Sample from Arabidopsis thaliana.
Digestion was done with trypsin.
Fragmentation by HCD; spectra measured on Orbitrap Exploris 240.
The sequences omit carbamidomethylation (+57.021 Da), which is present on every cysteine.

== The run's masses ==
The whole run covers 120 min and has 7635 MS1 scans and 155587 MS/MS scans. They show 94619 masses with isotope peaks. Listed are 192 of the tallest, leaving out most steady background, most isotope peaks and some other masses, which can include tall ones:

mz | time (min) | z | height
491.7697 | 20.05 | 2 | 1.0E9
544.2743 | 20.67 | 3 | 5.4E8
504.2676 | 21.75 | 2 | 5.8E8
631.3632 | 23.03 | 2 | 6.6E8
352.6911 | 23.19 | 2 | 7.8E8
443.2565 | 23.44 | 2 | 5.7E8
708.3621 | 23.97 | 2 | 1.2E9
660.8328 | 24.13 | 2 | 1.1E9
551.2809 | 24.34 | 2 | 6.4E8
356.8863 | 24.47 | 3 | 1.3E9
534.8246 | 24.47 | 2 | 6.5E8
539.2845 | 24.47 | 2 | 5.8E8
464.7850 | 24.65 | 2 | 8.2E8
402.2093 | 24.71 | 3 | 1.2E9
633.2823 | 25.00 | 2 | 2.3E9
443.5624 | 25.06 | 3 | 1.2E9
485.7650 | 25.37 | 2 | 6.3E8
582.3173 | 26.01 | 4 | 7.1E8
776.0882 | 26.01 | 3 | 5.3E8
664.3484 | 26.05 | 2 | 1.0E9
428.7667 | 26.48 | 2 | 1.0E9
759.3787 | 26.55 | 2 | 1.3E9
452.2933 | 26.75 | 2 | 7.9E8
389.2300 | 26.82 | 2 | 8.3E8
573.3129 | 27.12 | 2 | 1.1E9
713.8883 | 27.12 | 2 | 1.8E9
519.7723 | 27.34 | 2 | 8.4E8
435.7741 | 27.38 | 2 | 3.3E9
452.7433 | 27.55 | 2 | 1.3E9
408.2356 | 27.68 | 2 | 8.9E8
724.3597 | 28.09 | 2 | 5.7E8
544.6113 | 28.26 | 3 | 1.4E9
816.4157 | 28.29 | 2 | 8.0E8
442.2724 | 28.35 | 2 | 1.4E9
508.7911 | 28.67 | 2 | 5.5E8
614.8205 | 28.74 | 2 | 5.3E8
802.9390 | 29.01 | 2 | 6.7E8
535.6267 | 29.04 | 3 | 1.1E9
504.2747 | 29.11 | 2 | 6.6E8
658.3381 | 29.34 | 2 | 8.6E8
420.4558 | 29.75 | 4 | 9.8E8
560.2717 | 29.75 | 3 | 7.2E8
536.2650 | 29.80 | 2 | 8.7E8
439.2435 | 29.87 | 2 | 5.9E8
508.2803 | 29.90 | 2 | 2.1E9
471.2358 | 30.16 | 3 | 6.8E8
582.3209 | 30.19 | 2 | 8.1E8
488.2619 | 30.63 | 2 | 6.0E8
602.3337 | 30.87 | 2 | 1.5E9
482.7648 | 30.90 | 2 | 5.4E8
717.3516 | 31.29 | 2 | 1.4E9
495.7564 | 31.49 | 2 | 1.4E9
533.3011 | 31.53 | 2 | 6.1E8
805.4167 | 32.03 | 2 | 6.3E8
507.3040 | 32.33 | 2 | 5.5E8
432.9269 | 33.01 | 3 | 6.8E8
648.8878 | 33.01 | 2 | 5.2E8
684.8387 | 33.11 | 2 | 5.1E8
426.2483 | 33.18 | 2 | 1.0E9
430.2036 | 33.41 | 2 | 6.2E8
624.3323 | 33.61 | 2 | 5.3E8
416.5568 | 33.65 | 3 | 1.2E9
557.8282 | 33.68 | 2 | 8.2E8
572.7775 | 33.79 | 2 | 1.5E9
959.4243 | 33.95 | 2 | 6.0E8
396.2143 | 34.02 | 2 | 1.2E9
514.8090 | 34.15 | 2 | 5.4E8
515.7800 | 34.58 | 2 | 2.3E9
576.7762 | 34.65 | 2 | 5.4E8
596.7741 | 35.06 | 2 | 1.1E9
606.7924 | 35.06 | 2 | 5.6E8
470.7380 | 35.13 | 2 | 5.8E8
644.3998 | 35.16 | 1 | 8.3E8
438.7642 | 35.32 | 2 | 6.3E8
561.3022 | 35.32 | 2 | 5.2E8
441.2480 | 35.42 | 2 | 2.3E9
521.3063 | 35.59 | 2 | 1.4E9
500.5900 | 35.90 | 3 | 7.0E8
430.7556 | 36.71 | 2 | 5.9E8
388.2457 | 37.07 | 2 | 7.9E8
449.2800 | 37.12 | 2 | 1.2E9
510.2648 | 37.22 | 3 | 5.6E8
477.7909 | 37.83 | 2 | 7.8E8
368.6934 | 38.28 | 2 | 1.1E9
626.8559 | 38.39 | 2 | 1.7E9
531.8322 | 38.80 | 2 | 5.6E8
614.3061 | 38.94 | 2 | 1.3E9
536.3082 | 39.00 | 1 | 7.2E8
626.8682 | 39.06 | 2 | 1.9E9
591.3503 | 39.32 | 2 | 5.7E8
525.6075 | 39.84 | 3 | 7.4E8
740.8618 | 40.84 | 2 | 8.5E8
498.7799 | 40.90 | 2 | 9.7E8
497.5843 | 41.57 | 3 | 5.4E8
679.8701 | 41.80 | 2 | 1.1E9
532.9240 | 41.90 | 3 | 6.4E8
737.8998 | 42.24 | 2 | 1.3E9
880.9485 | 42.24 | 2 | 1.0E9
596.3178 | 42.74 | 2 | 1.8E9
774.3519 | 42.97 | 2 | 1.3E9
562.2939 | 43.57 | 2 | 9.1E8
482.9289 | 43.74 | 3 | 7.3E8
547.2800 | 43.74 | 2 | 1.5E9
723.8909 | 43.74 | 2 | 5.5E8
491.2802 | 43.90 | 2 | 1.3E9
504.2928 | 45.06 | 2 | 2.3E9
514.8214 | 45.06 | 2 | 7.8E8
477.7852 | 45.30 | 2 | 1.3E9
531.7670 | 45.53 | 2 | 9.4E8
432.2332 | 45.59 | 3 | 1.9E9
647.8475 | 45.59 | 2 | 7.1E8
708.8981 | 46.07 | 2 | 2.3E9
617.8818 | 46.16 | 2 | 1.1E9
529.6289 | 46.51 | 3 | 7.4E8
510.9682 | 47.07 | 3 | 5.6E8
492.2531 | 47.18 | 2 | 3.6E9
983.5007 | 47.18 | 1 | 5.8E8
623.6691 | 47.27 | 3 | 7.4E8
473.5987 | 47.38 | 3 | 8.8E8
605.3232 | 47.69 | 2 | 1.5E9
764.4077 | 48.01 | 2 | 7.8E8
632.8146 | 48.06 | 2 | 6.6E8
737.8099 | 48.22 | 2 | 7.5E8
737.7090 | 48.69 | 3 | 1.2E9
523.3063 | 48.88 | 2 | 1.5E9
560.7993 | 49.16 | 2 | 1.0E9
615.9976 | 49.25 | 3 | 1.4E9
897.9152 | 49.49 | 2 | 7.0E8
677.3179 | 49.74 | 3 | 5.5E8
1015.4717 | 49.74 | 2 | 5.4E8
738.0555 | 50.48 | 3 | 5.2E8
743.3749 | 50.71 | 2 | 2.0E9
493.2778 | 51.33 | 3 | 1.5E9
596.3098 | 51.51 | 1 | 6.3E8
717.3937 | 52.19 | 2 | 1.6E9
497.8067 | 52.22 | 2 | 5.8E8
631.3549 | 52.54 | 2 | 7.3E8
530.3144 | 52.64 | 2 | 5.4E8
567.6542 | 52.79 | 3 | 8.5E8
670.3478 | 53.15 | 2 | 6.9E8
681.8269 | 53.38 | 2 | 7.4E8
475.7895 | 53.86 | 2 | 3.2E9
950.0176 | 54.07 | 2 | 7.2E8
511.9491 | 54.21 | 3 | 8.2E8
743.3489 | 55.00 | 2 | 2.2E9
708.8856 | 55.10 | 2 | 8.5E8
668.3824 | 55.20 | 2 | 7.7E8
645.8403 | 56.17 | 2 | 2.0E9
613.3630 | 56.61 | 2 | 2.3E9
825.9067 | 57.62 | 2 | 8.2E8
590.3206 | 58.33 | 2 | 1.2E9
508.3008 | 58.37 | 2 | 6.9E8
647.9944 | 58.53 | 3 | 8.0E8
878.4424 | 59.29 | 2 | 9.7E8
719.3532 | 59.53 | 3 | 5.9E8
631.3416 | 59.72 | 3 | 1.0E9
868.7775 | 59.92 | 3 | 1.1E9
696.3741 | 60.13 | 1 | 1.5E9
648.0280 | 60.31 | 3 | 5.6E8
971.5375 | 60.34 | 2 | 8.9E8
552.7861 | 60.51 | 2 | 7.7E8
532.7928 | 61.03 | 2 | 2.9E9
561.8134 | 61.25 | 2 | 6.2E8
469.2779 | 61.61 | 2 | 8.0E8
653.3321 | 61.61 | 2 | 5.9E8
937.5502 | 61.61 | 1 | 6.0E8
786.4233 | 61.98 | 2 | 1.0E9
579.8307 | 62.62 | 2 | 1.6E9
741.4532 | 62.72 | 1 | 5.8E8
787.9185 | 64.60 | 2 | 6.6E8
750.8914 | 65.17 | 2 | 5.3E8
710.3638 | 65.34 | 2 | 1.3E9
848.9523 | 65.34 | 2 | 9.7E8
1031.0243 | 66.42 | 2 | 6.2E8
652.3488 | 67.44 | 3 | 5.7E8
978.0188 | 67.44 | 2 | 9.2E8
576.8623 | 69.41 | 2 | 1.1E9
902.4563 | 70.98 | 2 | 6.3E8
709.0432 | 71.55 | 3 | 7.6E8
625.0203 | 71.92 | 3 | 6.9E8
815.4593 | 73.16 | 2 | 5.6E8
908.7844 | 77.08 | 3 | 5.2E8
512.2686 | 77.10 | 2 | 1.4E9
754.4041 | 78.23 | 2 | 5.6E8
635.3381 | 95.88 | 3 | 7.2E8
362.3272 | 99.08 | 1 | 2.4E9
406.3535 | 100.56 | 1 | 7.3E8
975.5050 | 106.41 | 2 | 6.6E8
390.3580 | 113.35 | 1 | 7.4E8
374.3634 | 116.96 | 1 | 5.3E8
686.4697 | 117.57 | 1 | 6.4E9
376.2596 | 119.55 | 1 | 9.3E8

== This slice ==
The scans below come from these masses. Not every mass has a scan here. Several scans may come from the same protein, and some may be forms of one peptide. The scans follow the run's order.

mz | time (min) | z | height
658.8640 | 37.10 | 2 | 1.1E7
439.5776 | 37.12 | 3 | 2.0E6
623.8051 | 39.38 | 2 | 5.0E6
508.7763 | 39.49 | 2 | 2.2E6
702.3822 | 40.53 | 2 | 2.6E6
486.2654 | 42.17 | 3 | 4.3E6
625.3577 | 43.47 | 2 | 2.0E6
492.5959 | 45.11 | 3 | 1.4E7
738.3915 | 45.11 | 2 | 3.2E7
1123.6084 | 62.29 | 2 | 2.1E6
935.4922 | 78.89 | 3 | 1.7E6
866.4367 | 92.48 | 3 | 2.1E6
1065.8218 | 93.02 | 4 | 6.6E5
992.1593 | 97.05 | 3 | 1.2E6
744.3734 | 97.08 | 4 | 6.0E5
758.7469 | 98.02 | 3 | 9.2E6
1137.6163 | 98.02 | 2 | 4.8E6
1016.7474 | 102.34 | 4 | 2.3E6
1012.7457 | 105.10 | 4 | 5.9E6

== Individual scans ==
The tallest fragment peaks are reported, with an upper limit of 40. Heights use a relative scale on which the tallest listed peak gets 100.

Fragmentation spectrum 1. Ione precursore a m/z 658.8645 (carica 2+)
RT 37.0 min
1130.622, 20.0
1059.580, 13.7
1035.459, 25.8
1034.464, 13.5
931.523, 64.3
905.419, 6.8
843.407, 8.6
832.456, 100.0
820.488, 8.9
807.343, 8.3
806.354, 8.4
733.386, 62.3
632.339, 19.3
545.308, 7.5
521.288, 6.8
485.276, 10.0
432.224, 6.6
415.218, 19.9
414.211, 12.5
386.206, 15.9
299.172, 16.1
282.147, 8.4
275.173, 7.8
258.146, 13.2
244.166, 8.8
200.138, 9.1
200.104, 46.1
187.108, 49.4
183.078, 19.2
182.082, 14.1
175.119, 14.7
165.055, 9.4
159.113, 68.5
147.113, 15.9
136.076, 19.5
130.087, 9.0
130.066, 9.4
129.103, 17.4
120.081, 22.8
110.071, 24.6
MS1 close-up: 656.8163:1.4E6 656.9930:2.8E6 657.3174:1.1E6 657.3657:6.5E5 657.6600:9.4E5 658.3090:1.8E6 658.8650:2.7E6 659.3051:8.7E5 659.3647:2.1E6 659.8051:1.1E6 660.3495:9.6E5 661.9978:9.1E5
Ion assignments:
- y1, 175.119
- y3, 432.224
- y4, 545.308
- y5, 632.339
- y6, 733.386
- y7, 832.456
- y8, 931.523
- y9, 1059.580
- y10, 1130.622
- b2, 187.108
- b3, 258.146
- b4, 386.206
- b5, 485.276
- y3-H2O, 414.211
- y9-H2O++, 521.288
- a2, 159.113
- internal AQ, 200.104
- internal VAQ, 299.172
Best match: SVAQVVTSLQER
Reliability: 0.99
Alternatives: none
Protein: ATP synthase subunit alpha, chloroplastic (atpA, P56757)

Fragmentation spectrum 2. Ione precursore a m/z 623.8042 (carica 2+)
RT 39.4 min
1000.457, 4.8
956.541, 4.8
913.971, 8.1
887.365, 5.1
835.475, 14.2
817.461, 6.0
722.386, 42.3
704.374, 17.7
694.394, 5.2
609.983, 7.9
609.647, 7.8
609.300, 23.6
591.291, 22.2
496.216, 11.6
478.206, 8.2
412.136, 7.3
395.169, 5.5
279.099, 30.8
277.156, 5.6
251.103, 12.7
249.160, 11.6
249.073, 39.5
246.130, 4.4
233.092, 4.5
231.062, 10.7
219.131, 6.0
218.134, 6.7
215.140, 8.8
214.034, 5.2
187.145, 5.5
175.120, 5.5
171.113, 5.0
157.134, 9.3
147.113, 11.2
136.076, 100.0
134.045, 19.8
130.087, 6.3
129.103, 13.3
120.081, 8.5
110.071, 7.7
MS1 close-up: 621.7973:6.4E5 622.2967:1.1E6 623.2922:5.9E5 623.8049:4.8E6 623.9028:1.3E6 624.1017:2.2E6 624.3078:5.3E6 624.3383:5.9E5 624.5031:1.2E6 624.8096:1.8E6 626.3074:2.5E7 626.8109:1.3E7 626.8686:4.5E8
Ion assignments:
- y1, 134.045
- y2, 249.073
- y3, 412.136
- b3, 395.169
- b4, 496.216
- b5, 609.300
- b6, 722.386
- b7, 835.475
- y2-H2O, 231.062
- b4-H2O, 478.206
- b5-H2O, 591.291
- b6-H2O, 704.374
- b7-H2O, 817.461
- a6, 694.394
- internal TL-CO, 187.145
- internal TL, 215.140
- internal IY-CO, 249.160
- internal YD-CO, 251.103
- internal IY, 277.156
- internal YD, 279.099
- Imm-H, 110.071
- Imm-Y, 136.076
Best match: EQHTLIIYDD
Reliability: 0.99
Alternatives: none
Protein: ATP synthase subunit alpha, chloroplastic (atpA, P56757)

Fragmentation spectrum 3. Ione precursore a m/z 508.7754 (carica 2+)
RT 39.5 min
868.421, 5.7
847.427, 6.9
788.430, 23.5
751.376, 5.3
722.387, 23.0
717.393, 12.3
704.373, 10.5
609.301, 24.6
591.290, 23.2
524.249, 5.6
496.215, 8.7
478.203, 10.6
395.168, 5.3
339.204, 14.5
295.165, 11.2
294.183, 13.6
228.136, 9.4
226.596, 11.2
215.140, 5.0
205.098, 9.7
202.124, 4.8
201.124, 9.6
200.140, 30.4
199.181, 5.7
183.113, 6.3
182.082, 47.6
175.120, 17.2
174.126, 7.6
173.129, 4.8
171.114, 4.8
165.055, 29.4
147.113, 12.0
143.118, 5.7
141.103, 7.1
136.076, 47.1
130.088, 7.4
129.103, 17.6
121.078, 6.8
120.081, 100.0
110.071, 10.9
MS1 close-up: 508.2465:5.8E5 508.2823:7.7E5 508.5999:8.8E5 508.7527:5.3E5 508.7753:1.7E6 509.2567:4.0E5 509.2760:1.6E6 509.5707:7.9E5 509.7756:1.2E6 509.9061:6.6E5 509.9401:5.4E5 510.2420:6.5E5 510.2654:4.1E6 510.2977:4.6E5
Compared with scan 2, the neutral mass is about 230.06 Da lighter. Shared peaks include scan 2's b3, b4, b5 and b6. Shifted by that mass: scan 2's y3 to 182.082 (y1 here).
Ion assignments:
- y1, 182.082
- y2, 295.165
- b3, 395.168
- b4, 496.215
- b5, 609.301
- b6, 722.387
- b4-H2O, 478.203
- b5-H2O, 591.290
- b6-H2O, 704.373
- Imm-H, 110.071
- Imm-Y, 136.076
Best match: EQHTLIIY
Reliability: 0.99
Alternatives: none
Protein: ATP synthase subunit alpha, chloroplastic (atpA, P56757)

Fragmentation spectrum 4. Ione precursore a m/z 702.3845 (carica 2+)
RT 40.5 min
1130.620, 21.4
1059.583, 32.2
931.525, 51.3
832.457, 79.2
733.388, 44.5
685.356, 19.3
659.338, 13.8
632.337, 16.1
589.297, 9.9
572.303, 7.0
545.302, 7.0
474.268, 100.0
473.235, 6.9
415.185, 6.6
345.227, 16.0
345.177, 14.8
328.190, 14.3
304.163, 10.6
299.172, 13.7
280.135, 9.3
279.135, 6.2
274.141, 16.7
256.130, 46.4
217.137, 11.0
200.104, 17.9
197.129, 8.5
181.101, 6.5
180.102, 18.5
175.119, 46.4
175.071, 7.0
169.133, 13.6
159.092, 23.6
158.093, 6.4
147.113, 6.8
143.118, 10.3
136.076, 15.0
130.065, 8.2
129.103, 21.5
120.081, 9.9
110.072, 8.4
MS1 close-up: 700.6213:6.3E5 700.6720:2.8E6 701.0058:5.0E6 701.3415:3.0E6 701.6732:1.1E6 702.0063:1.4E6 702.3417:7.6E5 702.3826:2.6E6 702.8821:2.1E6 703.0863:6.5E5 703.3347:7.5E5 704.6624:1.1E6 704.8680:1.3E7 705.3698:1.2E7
Against scan 1, this peptide measures about 87.04 Da heavier. The peaks in common include that scan's y1, y4, y5, y6, y7, y8, y9 and y10. Shifted by that mass: scan 1's b2 to 274.141 (b3 here), b3 to 345.177 (b4 here), b4 to 473.235 (b5 here), b5 to 572.303 (b6 here).
Ion assignments:
- y1, 175.119
- y2, 304.163
- y4, 545.302
- y5, 632.337
- y6, 733.388
- y7, 832.457
- y8, 931.525
- y9, 1059.583
- y10, 1130.620
- b2, 175.071
- b3, 274.141
- b4, 345.177
- b5, 473.235
- b6, 572.303
- y1-NH3, 158.093
- b3-H2O, 256.130
- internal AQ, 200.104
- internal VAQ, 299.172
Best match: SSVAQVVTSLQER
Reliability: 0.99
Alternatives: none
Protein: ATP synthase subunit alpha, chloroplastic (atpA, P56757)

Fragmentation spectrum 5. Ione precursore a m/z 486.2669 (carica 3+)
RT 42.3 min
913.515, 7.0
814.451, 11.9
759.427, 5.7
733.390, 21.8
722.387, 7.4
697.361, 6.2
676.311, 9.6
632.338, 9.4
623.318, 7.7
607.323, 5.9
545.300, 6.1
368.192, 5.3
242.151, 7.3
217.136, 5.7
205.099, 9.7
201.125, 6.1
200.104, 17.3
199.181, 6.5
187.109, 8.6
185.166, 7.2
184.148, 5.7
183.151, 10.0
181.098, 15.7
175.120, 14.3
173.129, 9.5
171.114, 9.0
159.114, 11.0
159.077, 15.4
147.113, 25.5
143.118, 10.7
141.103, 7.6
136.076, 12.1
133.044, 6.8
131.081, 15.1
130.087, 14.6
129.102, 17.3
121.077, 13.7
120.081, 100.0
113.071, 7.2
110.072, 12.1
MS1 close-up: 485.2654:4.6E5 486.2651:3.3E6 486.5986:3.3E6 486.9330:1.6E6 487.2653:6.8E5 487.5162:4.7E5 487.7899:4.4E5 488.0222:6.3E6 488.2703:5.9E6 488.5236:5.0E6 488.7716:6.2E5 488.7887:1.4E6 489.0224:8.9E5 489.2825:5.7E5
Ion assignments:
- y1, 175.120
- y5, 632.338
- y7, 814.451
- y8, 913.515
- b2, 159.077
- y6-H2O, 697.361
- a2, 131.081
Best match: ASSVAQVVT(-h2o)SLQER
Reliability: 0.15
Alternatives: ASS(-h2o)VAQVVTSLQER (0.15)
Protein: ATP synthase subunit alpha, chloroplastic (atpA, P56757), if the peptide is right

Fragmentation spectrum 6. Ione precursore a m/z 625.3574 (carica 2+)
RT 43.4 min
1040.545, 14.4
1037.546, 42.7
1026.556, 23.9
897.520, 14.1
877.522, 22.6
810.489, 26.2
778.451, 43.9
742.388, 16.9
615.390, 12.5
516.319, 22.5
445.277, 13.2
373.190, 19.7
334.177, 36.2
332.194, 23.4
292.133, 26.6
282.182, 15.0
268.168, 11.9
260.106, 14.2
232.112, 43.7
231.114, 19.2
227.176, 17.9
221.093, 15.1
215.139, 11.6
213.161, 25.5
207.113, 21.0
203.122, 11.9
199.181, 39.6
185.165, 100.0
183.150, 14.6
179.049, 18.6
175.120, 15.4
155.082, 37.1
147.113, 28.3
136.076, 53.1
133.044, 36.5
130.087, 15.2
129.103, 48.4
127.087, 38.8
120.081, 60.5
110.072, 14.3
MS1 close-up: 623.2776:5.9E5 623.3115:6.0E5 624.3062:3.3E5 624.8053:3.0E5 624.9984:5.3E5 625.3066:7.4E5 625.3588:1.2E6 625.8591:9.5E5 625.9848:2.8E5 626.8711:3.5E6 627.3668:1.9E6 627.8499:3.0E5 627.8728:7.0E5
Ion assignments:
- y1, 147.113
- y3, 332.194
- y4, 445.277
- y5, 516.319
- y6, 615.390
- y7, 778.451
- y8, 877.522
- y9, 1037.546
- b2, 213.161
- b3, 373.190
- y1-H2O, 129.103
- y1-NH3, 130.087
- a2, 185.165
- internal YVA, 334.177
- Imm-C(cam), 133.044
- Imm-Y, 136.076
Best match: VICVYVAIGQK
Reliability: 0.99
Alternatives: none
Protein: ATP synthase subunit alpha, chloroplastic (atpA, P56757)

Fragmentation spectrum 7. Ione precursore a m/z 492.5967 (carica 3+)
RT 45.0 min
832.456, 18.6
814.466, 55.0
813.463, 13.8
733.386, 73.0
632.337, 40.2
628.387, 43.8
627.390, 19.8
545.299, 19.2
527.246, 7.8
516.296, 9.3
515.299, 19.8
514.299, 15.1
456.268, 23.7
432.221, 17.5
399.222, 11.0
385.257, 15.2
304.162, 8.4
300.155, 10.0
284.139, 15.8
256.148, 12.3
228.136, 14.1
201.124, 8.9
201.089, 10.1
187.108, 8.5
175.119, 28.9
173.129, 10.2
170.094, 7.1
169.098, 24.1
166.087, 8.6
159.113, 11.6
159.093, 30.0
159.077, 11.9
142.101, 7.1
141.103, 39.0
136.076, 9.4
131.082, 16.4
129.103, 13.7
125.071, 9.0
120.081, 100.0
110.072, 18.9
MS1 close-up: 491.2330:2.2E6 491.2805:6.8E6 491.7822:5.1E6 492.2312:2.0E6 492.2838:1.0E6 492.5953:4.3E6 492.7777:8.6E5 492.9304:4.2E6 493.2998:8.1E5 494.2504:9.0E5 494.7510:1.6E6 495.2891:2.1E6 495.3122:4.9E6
Compared with scan 4, the neutral mass is about 72.01 Da heavier. Recurring here: scan 4's y1, y2, y5, y6 and y7.
Ion assignments:
- y1, 175.119
- y2, 304.162
- y3, 432.221
- y5, 632.337
- y6, 733.386
- y7, 832.456
- b2, 159.077
- b6-H2O, 527.246
- a2, 131.082
- internal VAQ(deam), 300.155
- internal VAQ(deam)V, 399.222
Best match: ASSVAQ(deam)VVTSLQER
Reliability: 0.85
Alternatives: ASSVAQVVTSLQER isolated at M+1 (0.10)
Protein: ATP synthase subunit alpha, chloroplastic (atpA, P56757)

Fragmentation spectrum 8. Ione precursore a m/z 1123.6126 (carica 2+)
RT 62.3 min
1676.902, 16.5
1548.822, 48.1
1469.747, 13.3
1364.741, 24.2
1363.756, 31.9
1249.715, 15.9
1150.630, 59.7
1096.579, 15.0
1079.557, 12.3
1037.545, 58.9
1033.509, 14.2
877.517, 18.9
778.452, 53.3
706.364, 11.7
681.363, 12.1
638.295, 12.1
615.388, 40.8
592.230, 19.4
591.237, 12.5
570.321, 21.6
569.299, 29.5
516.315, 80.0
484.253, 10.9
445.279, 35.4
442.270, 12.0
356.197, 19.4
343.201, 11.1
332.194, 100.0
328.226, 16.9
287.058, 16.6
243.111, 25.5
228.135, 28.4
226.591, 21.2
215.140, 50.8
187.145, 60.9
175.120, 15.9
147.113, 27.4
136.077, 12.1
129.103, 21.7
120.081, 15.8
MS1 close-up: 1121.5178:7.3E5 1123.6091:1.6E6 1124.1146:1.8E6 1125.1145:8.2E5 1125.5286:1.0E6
Compared with scan 6, this peptide measures about 996.51 Da heavier. Shared peaks include that scan's y1, y3, y4, y5, y6, y7, y8 and y9.
Ion assignments:
- y1, 147.113
- y3, 332.194
- y4, 445.279
- y5, 516.315
- y6, 615.388
- y7, 778.452
- y8, 877.517
- y9, 1037.545
- y10, 1150.630
- y11, 1249.715
- y12, 1363.756
- y14, 1548.822
- y15, 1676.902
- b2, 215.140
- b3, 328.226
- b4, 442.270
- b5, 570.321
- b10, 1096.579
- y1-H2O, 129.103
- b6-NH3, 681.363
- b10-NH3, 1079.557
- a2, 187.145
- internal LN, 228.135
- internal NQ, 243.111
- internal LNQ, 356.197
- internal LNQQ, 484.253
- Imm-Y, 136.077
Best match: TILNQQGQNVICVYVAIGQK
Reliability: 0.99
Alternatives: none
Protein: ATP synthase subunit alpha, chloroplastic (atpA, P56757)

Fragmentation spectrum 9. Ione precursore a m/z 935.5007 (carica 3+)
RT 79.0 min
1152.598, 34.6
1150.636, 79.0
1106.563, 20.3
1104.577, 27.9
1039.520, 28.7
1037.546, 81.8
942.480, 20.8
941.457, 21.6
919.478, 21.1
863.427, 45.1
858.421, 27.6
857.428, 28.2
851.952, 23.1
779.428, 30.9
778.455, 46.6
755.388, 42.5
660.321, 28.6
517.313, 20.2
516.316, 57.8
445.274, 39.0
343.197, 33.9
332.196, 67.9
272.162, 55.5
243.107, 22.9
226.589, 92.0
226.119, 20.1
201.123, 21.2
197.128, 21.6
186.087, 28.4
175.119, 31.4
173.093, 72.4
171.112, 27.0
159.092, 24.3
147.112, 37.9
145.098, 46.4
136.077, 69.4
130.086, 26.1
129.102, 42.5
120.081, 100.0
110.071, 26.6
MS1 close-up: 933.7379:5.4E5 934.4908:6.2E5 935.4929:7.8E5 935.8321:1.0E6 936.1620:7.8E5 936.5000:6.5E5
Against scan 8, this peptide measures about 558.27 Da heavier. Shared peaks include scan 8's y1, y3, y4, y5, y7, y9 and y10.
Ion assignments:
- y1, 147.112
- y3, 332.196
- y4, 445.274
- y5, 516.316
- y7, 778.455
- y9, 1037.546
- y10, 1150.636
- b2, 173.093
- b3, 272.162
- b4, 343.197
- b7, 660.321
- y1-H2O, 129.102
- y1-NH3, 130.086
- b8-H2O, 755.388
- a2, 145.098
- internal AV, 171.112
- internal QG, 186.087
- internal NQ, 243.107
- Imm-Y, 136.077
Best match: TAVATDTILNQQGQNVICVYVAIGQK
Reliability: 0.90
Alternatives: none
Protein: ATP synthase subunit alpha, chloroplastic (atpA, P56757)

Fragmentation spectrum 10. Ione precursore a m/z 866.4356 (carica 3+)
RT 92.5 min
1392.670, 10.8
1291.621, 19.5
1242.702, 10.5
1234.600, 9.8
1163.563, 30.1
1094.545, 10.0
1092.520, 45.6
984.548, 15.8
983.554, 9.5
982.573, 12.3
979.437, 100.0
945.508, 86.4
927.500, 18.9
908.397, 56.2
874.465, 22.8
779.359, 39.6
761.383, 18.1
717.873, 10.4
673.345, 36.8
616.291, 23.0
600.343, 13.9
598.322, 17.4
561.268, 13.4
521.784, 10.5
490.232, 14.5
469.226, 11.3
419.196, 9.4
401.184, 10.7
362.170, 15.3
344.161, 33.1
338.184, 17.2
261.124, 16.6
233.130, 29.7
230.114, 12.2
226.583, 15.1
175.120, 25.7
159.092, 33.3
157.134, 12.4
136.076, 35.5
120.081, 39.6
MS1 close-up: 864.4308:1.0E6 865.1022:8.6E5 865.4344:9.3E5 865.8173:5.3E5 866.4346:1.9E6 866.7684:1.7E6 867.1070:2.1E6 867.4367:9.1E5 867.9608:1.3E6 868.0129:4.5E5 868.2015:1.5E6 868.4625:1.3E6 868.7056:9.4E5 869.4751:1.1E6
Ion assignments:
- y1, 175.120
- y2, 338.184
- y3, 469.226
- y4, 616.291
- y5, 779.359
- y6, 908.397
- y7, 979.437
- y8, 1092.520
- y9, 1163.563
- y10, 1234.600
- y11, 1291.621
- y12, 1392.670
- b6, 598.322
- b7, 761.383
- b8, 874.465
- b9, 945.508
- b9-H2O, 927.500
- internal TGA, 230.114
- internal PY-CO, 233.130
- internal PY, 261.124
- internal PYT-H2O, 344.161
- internal PYT, 362.170
- internal PYTG, 419.196
- internal PYTGA, 490.232
- internal PYTGAA, 561.268
- Imm-F, 120.081
- Imm-Y, 136.076
Best match: SPATLQYLAPYTGAALAEYFMYR
Reliability: 0.99
Alternatives: none
Protein: ATP synthase subunit alpha, chloroplastic (atpA, P56757)

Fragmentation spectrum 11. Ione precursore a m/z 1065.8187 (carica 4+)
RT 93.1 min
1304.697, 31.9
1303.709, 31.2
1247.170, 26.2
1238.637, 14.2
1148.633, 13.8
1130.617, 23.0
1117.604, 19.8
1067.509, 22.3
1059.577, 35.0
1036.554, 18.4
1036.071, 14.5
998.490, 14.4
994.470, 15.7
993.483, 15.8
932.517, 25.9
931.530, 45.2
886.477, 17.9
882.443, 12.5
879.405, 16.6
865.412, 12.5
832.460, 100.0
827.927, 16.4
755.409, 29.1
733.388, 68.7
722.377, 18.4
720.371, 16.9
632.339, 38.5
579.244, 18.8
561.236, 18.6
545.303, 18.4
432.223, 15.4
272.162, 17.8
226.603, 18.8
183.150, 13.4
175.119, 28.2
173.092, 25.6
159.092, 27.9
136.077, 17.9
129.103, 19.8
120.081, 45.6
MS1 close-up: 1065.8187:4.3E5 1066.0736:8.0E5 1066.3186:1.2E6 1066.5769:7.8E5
Relative to scan 4, this peptide measures about 2856.49 Da heavier. Shared peaks include scan 4's y1, y4, y5, y6, y7, y8, y9 and y10.
Ion assignments:
- y1, 175.119
- y3, 432.223
- y4, 545.303
- y5, 632.339
- y6, 733.388
- y7, 832.460
- y8, 931.530
- y9, 1059.577
- y10, 1130.617
- y20++, 1036.071
- y21++, 1117.604
- y23++, 1247.170
- y24++, 1303.709
- b2, 173.092
- b3, 272.162
- b9, 886.477
- b12-H2O, 1238.637
- Imm-Y, 136.077
Best match: TAVATDTILNQQGQNVICVYVAIGQKASSVAQVVTSLQER
Reliability: 0.90
Alternatives: none
Protein: ATP synthase subunit alpha, chloroplastic (atpA, P56757)

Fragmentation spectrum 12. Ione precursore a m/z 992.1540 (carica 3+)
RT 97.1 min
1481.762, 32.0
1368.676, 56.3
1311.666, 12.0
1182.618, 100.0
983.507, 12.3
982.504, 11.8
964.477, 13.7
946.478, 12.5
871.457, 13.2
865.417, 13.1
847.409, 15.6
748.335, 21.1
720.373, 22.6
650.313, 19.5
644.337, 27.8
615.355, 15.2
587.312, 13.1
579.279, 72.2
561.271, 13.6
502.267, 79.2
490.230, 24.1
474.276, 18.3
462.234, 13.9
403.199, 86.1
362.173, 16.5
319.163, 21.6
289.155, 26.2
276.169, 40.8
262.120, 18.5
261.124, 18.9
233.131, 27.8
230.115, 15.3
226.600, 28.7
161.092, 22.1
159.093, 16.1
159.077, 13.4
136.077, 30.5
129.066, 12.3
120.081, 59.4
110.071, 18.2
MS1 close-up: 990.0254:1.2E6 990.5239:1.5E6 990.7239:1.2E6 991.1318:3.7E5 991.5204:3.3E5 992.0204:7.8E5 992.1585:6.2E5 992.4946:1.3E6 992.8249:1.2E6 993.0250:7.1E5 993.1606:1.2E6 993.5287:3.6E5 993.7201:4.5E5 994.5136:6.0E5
Ion assignments:
- y2, 161.092
- y4, 319.163
- y6, 579.279
- y7, 650.313
- b2, 129.066
- b8, 865.417
- b9, 964.477
- y6-H2O, 561.271
- b7-H2O, 748.335
- b8-H2O, 847.409
- b9-H2O, 946.478
- internal TGA, 230.115
- internal PYT, 362.173
- internal PYTGA, 490.230
- Imm-Y, 136.077
Best match: GAMEYTIVVAETADSPATLQYLAPYTGAA
Reliability: 0.90
Alternatives: none
Protein: ATP synthase subunit alpha, chloroplastic (atpA, P56757)

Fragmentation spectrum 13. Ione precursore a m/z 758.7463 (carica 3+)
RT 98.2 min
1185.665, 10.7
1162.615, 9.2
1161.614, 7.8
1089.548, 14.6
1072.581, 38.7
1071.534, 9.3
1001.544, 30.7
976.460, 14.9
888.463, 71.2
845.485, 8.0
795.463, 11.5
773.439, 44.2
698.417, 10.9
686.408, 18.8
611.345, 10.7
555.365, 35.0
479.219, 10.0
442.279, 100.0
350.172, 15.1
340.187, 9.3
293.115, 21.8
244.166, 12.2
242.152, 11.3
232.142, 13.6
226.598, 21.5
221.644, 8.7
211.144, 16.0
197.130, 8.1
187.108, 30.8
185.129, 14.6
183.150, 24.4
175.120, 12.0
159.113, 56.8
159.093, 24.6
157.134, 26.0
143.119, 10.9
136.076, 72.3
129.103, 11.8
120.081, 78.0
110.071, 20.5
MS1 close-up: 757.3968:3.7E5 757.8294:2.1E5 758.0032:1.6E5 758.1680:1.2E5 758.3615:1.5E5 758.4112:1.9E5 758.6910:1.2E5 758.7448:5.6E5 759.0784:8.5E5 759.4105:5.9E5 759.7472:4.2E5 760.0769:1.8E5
Ion assignments:
- y1, 175.120
- y2, 232.142
- y4, 442.279
- y4++, 221.644
- y5, 555.365
- y6, 686.408
- y7, 773.439
- y8, 888.463
- y9, 1001.544
- y10, 1072.581
- y11, 1185.665
- b2, 187.108
- b3, 350.172
- b4, 479.219
- b9, 976.460
- b10, 1089.548
- b10-H2O, 1071.534
- a2, 159.113
- internal IA-CO, 157.134
- internal PL-CO, 183.150
- internal IA, 185.129
- internal PL, 211.144
- internal YE, 293.115
- internal EPL, 340.187
- internal PLQ(deam)TGL, 611.345
- Imm-Y, 136.076
Best match: SVYEPLQ(deam)TGLIAIDSMIPIGR
Reliability: 0.90
Alternatives: none
Protein: ATP synthase subunit alpha, chloroplastic (atpA, P56757)

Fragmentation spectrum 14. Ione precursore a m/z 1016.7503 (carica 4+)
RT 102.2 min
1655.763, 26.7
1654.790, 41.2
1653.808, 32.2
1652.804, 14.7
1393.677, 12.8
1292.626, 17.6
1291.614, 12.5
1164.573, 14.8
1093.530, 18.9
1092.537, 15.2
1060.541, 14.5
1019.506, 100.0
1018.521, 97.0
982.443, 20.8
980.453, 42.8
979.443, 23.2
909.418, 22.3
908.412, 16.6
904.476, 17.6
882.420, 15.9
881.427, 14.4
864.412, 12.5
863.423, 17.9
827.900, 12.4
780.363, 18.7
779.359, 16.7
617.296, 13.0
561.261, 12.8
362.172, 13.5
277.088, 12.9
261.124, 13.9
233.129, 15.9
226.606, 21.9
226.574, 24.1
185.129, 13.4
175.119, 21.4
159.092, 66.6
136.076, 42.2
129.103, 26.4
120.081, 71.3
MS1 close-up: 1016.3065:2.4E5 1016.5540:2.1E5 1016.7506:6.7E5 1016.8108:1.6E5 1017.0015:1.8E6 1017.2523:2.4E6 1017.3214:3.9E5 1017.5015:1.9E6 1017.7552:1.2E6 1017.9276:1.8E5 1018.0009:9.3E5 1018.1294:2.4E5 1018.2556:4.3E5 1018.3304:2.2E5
Relative to scan 10, the neutral mass is about 1466.69 Da heavier. Shared peaks include that scan's y1, y5, y6, y7, y8 and y11.
Ion assignments:
- y1, 175.119
- y5, 779.359
- y6, 908.412
- y7, 979.443
- y8, 1092.537
- y11, 1291.614
- y14, 1652.804
- b8, 881.427
- y3-NH3++, 226.606
- internal PYT, 362.172
- Imm-F, 120.081
- Imm-Y, 136.076
- y11 isotope, 1292.626
Best match: GAM(ox)EYTIVVAETADSPATLQYLAPYTGAALAEYFMYR
Reliability: 0.60
Alternatives: none
Protein: ATP synthase subunit alpha, chloroplastic (atpA, P56757), if the peptide is right

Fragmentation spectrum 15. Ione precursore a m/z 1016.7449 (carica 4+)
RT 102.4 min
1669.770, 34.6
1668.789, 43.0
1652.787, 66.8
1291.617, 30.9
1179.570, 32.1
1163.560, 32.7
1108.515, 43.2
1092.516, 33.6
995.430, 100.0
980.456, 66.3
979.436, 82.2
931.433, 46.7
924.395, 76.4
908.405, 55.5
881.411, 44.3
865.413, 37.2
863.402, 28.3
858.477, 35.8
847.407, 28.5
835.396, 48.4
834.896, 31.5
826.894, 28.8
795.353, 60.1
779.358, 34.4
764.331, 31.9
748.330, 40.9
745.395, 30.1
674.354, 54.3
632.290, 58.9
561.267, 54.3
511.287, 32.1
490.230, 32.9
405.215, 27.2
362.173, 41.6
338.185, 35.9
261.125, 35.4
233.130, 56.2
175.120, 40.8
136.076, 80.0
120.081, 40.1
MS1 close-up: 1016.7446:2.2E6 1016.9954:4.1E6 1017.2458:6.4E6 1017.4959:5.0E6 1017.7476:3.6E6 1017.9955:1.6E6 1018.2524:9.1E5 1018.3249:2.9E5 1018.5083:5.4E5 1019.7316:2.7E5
Relative to scan 10, the neutral mass is about 1466.67 Da heavier. The peaks in common include scan 10's y1, y2, y5, y6, y7, y8, y9 and y11.
Ion assignments:
- y1, 175.120
- y2, 338.185
- y5, 779.358
- y6, 908.405
- y7, 979.436
- y8, 1092.516
- y9, 1163.560
- y11, 1291.617
- y14, 1652.787
- y14++, 826.894
- b8, 881.411
- b7-H2O, 764.331
- b8-H2O, 863.402
- internal PYT, 362.173
- internal LQY, 405.215
- internal PYTGA, 490.230
- internal PATLQ, 511.287
- internal PYTGAA, 561.267
- internal PATLQY, 674.354
- Imm-F, 120.081
- Imm-Y, 136.076
Best match: GAM(ox)EYTIVVAETADSPATLQYLAPYTGAALAEYFMYR
Reliability: 0.85
Alternatives: GAMEYTIVVAETADSPATLQYLAPYTGAALAEYFM(ox)YR (0.05)
Protein: ATP synthase subunit alpha, chloroplastic (atpA, P56757)

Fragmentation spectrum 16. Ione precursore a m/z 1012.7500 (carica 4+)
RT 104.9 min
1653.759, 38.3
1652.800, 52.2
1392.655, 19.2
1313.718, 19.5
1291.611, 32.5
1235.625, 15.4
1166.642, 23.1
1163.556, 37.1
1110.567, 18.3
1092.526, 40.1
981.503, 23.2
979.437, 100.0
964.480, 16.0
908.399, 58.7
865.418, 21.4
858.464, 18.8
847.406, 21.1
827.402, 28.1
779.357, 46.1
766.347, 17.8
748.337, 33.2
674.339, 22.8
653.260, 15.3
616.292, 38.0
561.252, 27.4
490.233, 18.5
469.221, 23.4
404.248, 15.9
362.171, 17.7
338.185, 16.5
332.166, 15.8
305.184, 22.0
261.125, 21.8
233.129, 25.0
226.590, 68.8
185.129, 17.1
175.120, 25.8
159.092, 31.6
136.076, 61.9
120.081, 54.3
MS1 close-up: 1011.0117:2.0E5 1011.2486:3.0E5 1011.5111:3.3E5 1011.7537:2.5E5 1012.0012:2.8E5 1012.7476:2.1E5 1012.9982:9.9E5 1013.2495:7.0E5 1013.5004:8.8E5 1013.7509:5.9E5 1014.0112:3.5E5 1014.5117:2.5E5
Against scan 15, this peptide measures about 15.98 Da lighter. The peaks in common include that scan's y2, y5, y6, y7, y8, y9, y11 and y14. Shifted by that mass: that scan's b8 to 865.418.
Ion assignments:
- y1, 175.120
- y2, 338.185
- y3, 469.221
- y4, 616.292
- y5, 779.357
- y6, 908.399
- y7, 979.437
- y8, 1092.526
- y9, 1163.556
- y11, 1291.611
- y12, 1392.655
- y14, 1652.800
- b6, 653.260
- b7, 766.347
- b8, 865.418
- b9, 964.480
- b7-H2O, 748.337
- b8-H2O, 847.406
- internal LA, 185.129
- internal PY-CO, 233.129
- internal PY, 261.125
- internal PYT, 362.171
- internal PYTGA, 490.233
- Imm-F, 120.081
- Imm-Y, 136.076
Best match: GAMEYTIVVAETADSPATLQYLAPYTGAALAEYFMYR
Reliability: 0.90
Alternatives: none
Protein: ATP synthase subunit alpha, chloroplastic (atpA, P56757)

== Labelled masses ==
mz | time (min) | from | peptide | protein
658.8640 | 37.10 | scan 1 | SVAQVVTSLQER | atpA
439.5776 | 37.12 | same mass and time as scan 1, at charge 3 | SVAQVVTSLQER | atpA
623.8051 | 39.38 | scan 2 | EQHTLIIYDD | atpA
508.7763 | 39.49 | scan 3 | EQHTLIIY | atpA
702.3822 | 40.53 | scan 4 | SSVAQVVTSLQER | atpA
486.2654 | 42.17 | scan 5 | ASSVAQVVT(-h2o)SLQER (only a guess) | atpA, if the peptide is right
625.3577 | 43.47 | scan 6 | VICVYVAIGQK | atpA
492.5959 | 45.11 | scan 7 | ASSVAQ(deam)VVTSLQER | atpA
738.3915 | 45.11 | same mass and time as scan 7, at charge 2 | ASSVAQ(deam)VVTSLQER | atpA
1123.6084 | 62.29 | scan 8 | TILNQQGQNVICVYVAIGQK | atpA
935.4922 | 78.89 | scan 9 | TAVATDTILNQQGQNVICVYVAIGQK | atpA
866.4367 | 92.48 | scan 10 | SPATLQYLAPYTGAALAEYFMYR | atpA
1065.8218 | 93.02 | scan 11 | TAVATDTILNQQGQNVICVYVAIGQKASSVAQVVTSLQER | atpA
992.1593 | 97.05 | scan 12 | GAMEYTIVVAETADSPATLQYLAPYTGAA | atpA
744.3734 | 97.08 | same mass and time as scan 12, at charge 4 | GAMEYTIVVAETADSPATLQYLAPYTGAA | atpA
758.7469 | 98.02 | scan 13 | SVYEPLQ(deam)TGLIAIDSMIPIGR | atpA
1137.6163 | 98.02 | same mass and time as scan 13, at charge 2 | SVYEPLQ(deam)TGLIAIDSMIPIGR | atpA
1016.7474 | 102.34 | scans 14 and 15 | GAM(ox)EYTIVVAETADSPATLQYLAPYTGAALAEYFMYR (site uncertain) | atpA
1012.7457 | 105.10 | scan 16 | GAMEYTIVVAETADSPATLQYLAPYTGAALAEYFMYR | atpA

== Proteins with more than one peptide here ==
- Scans 1, 2, 3, 4, 6, 7, 8, 9, 10, 11, 12, 13, 15 and 16: 13 peptides of ATP synthase subunit alpha, chloroplastic (atpA, P56757). These scans cover residues 142-162 and 177-263 of its 507 residues. Scans 5 and 14 may belong here too.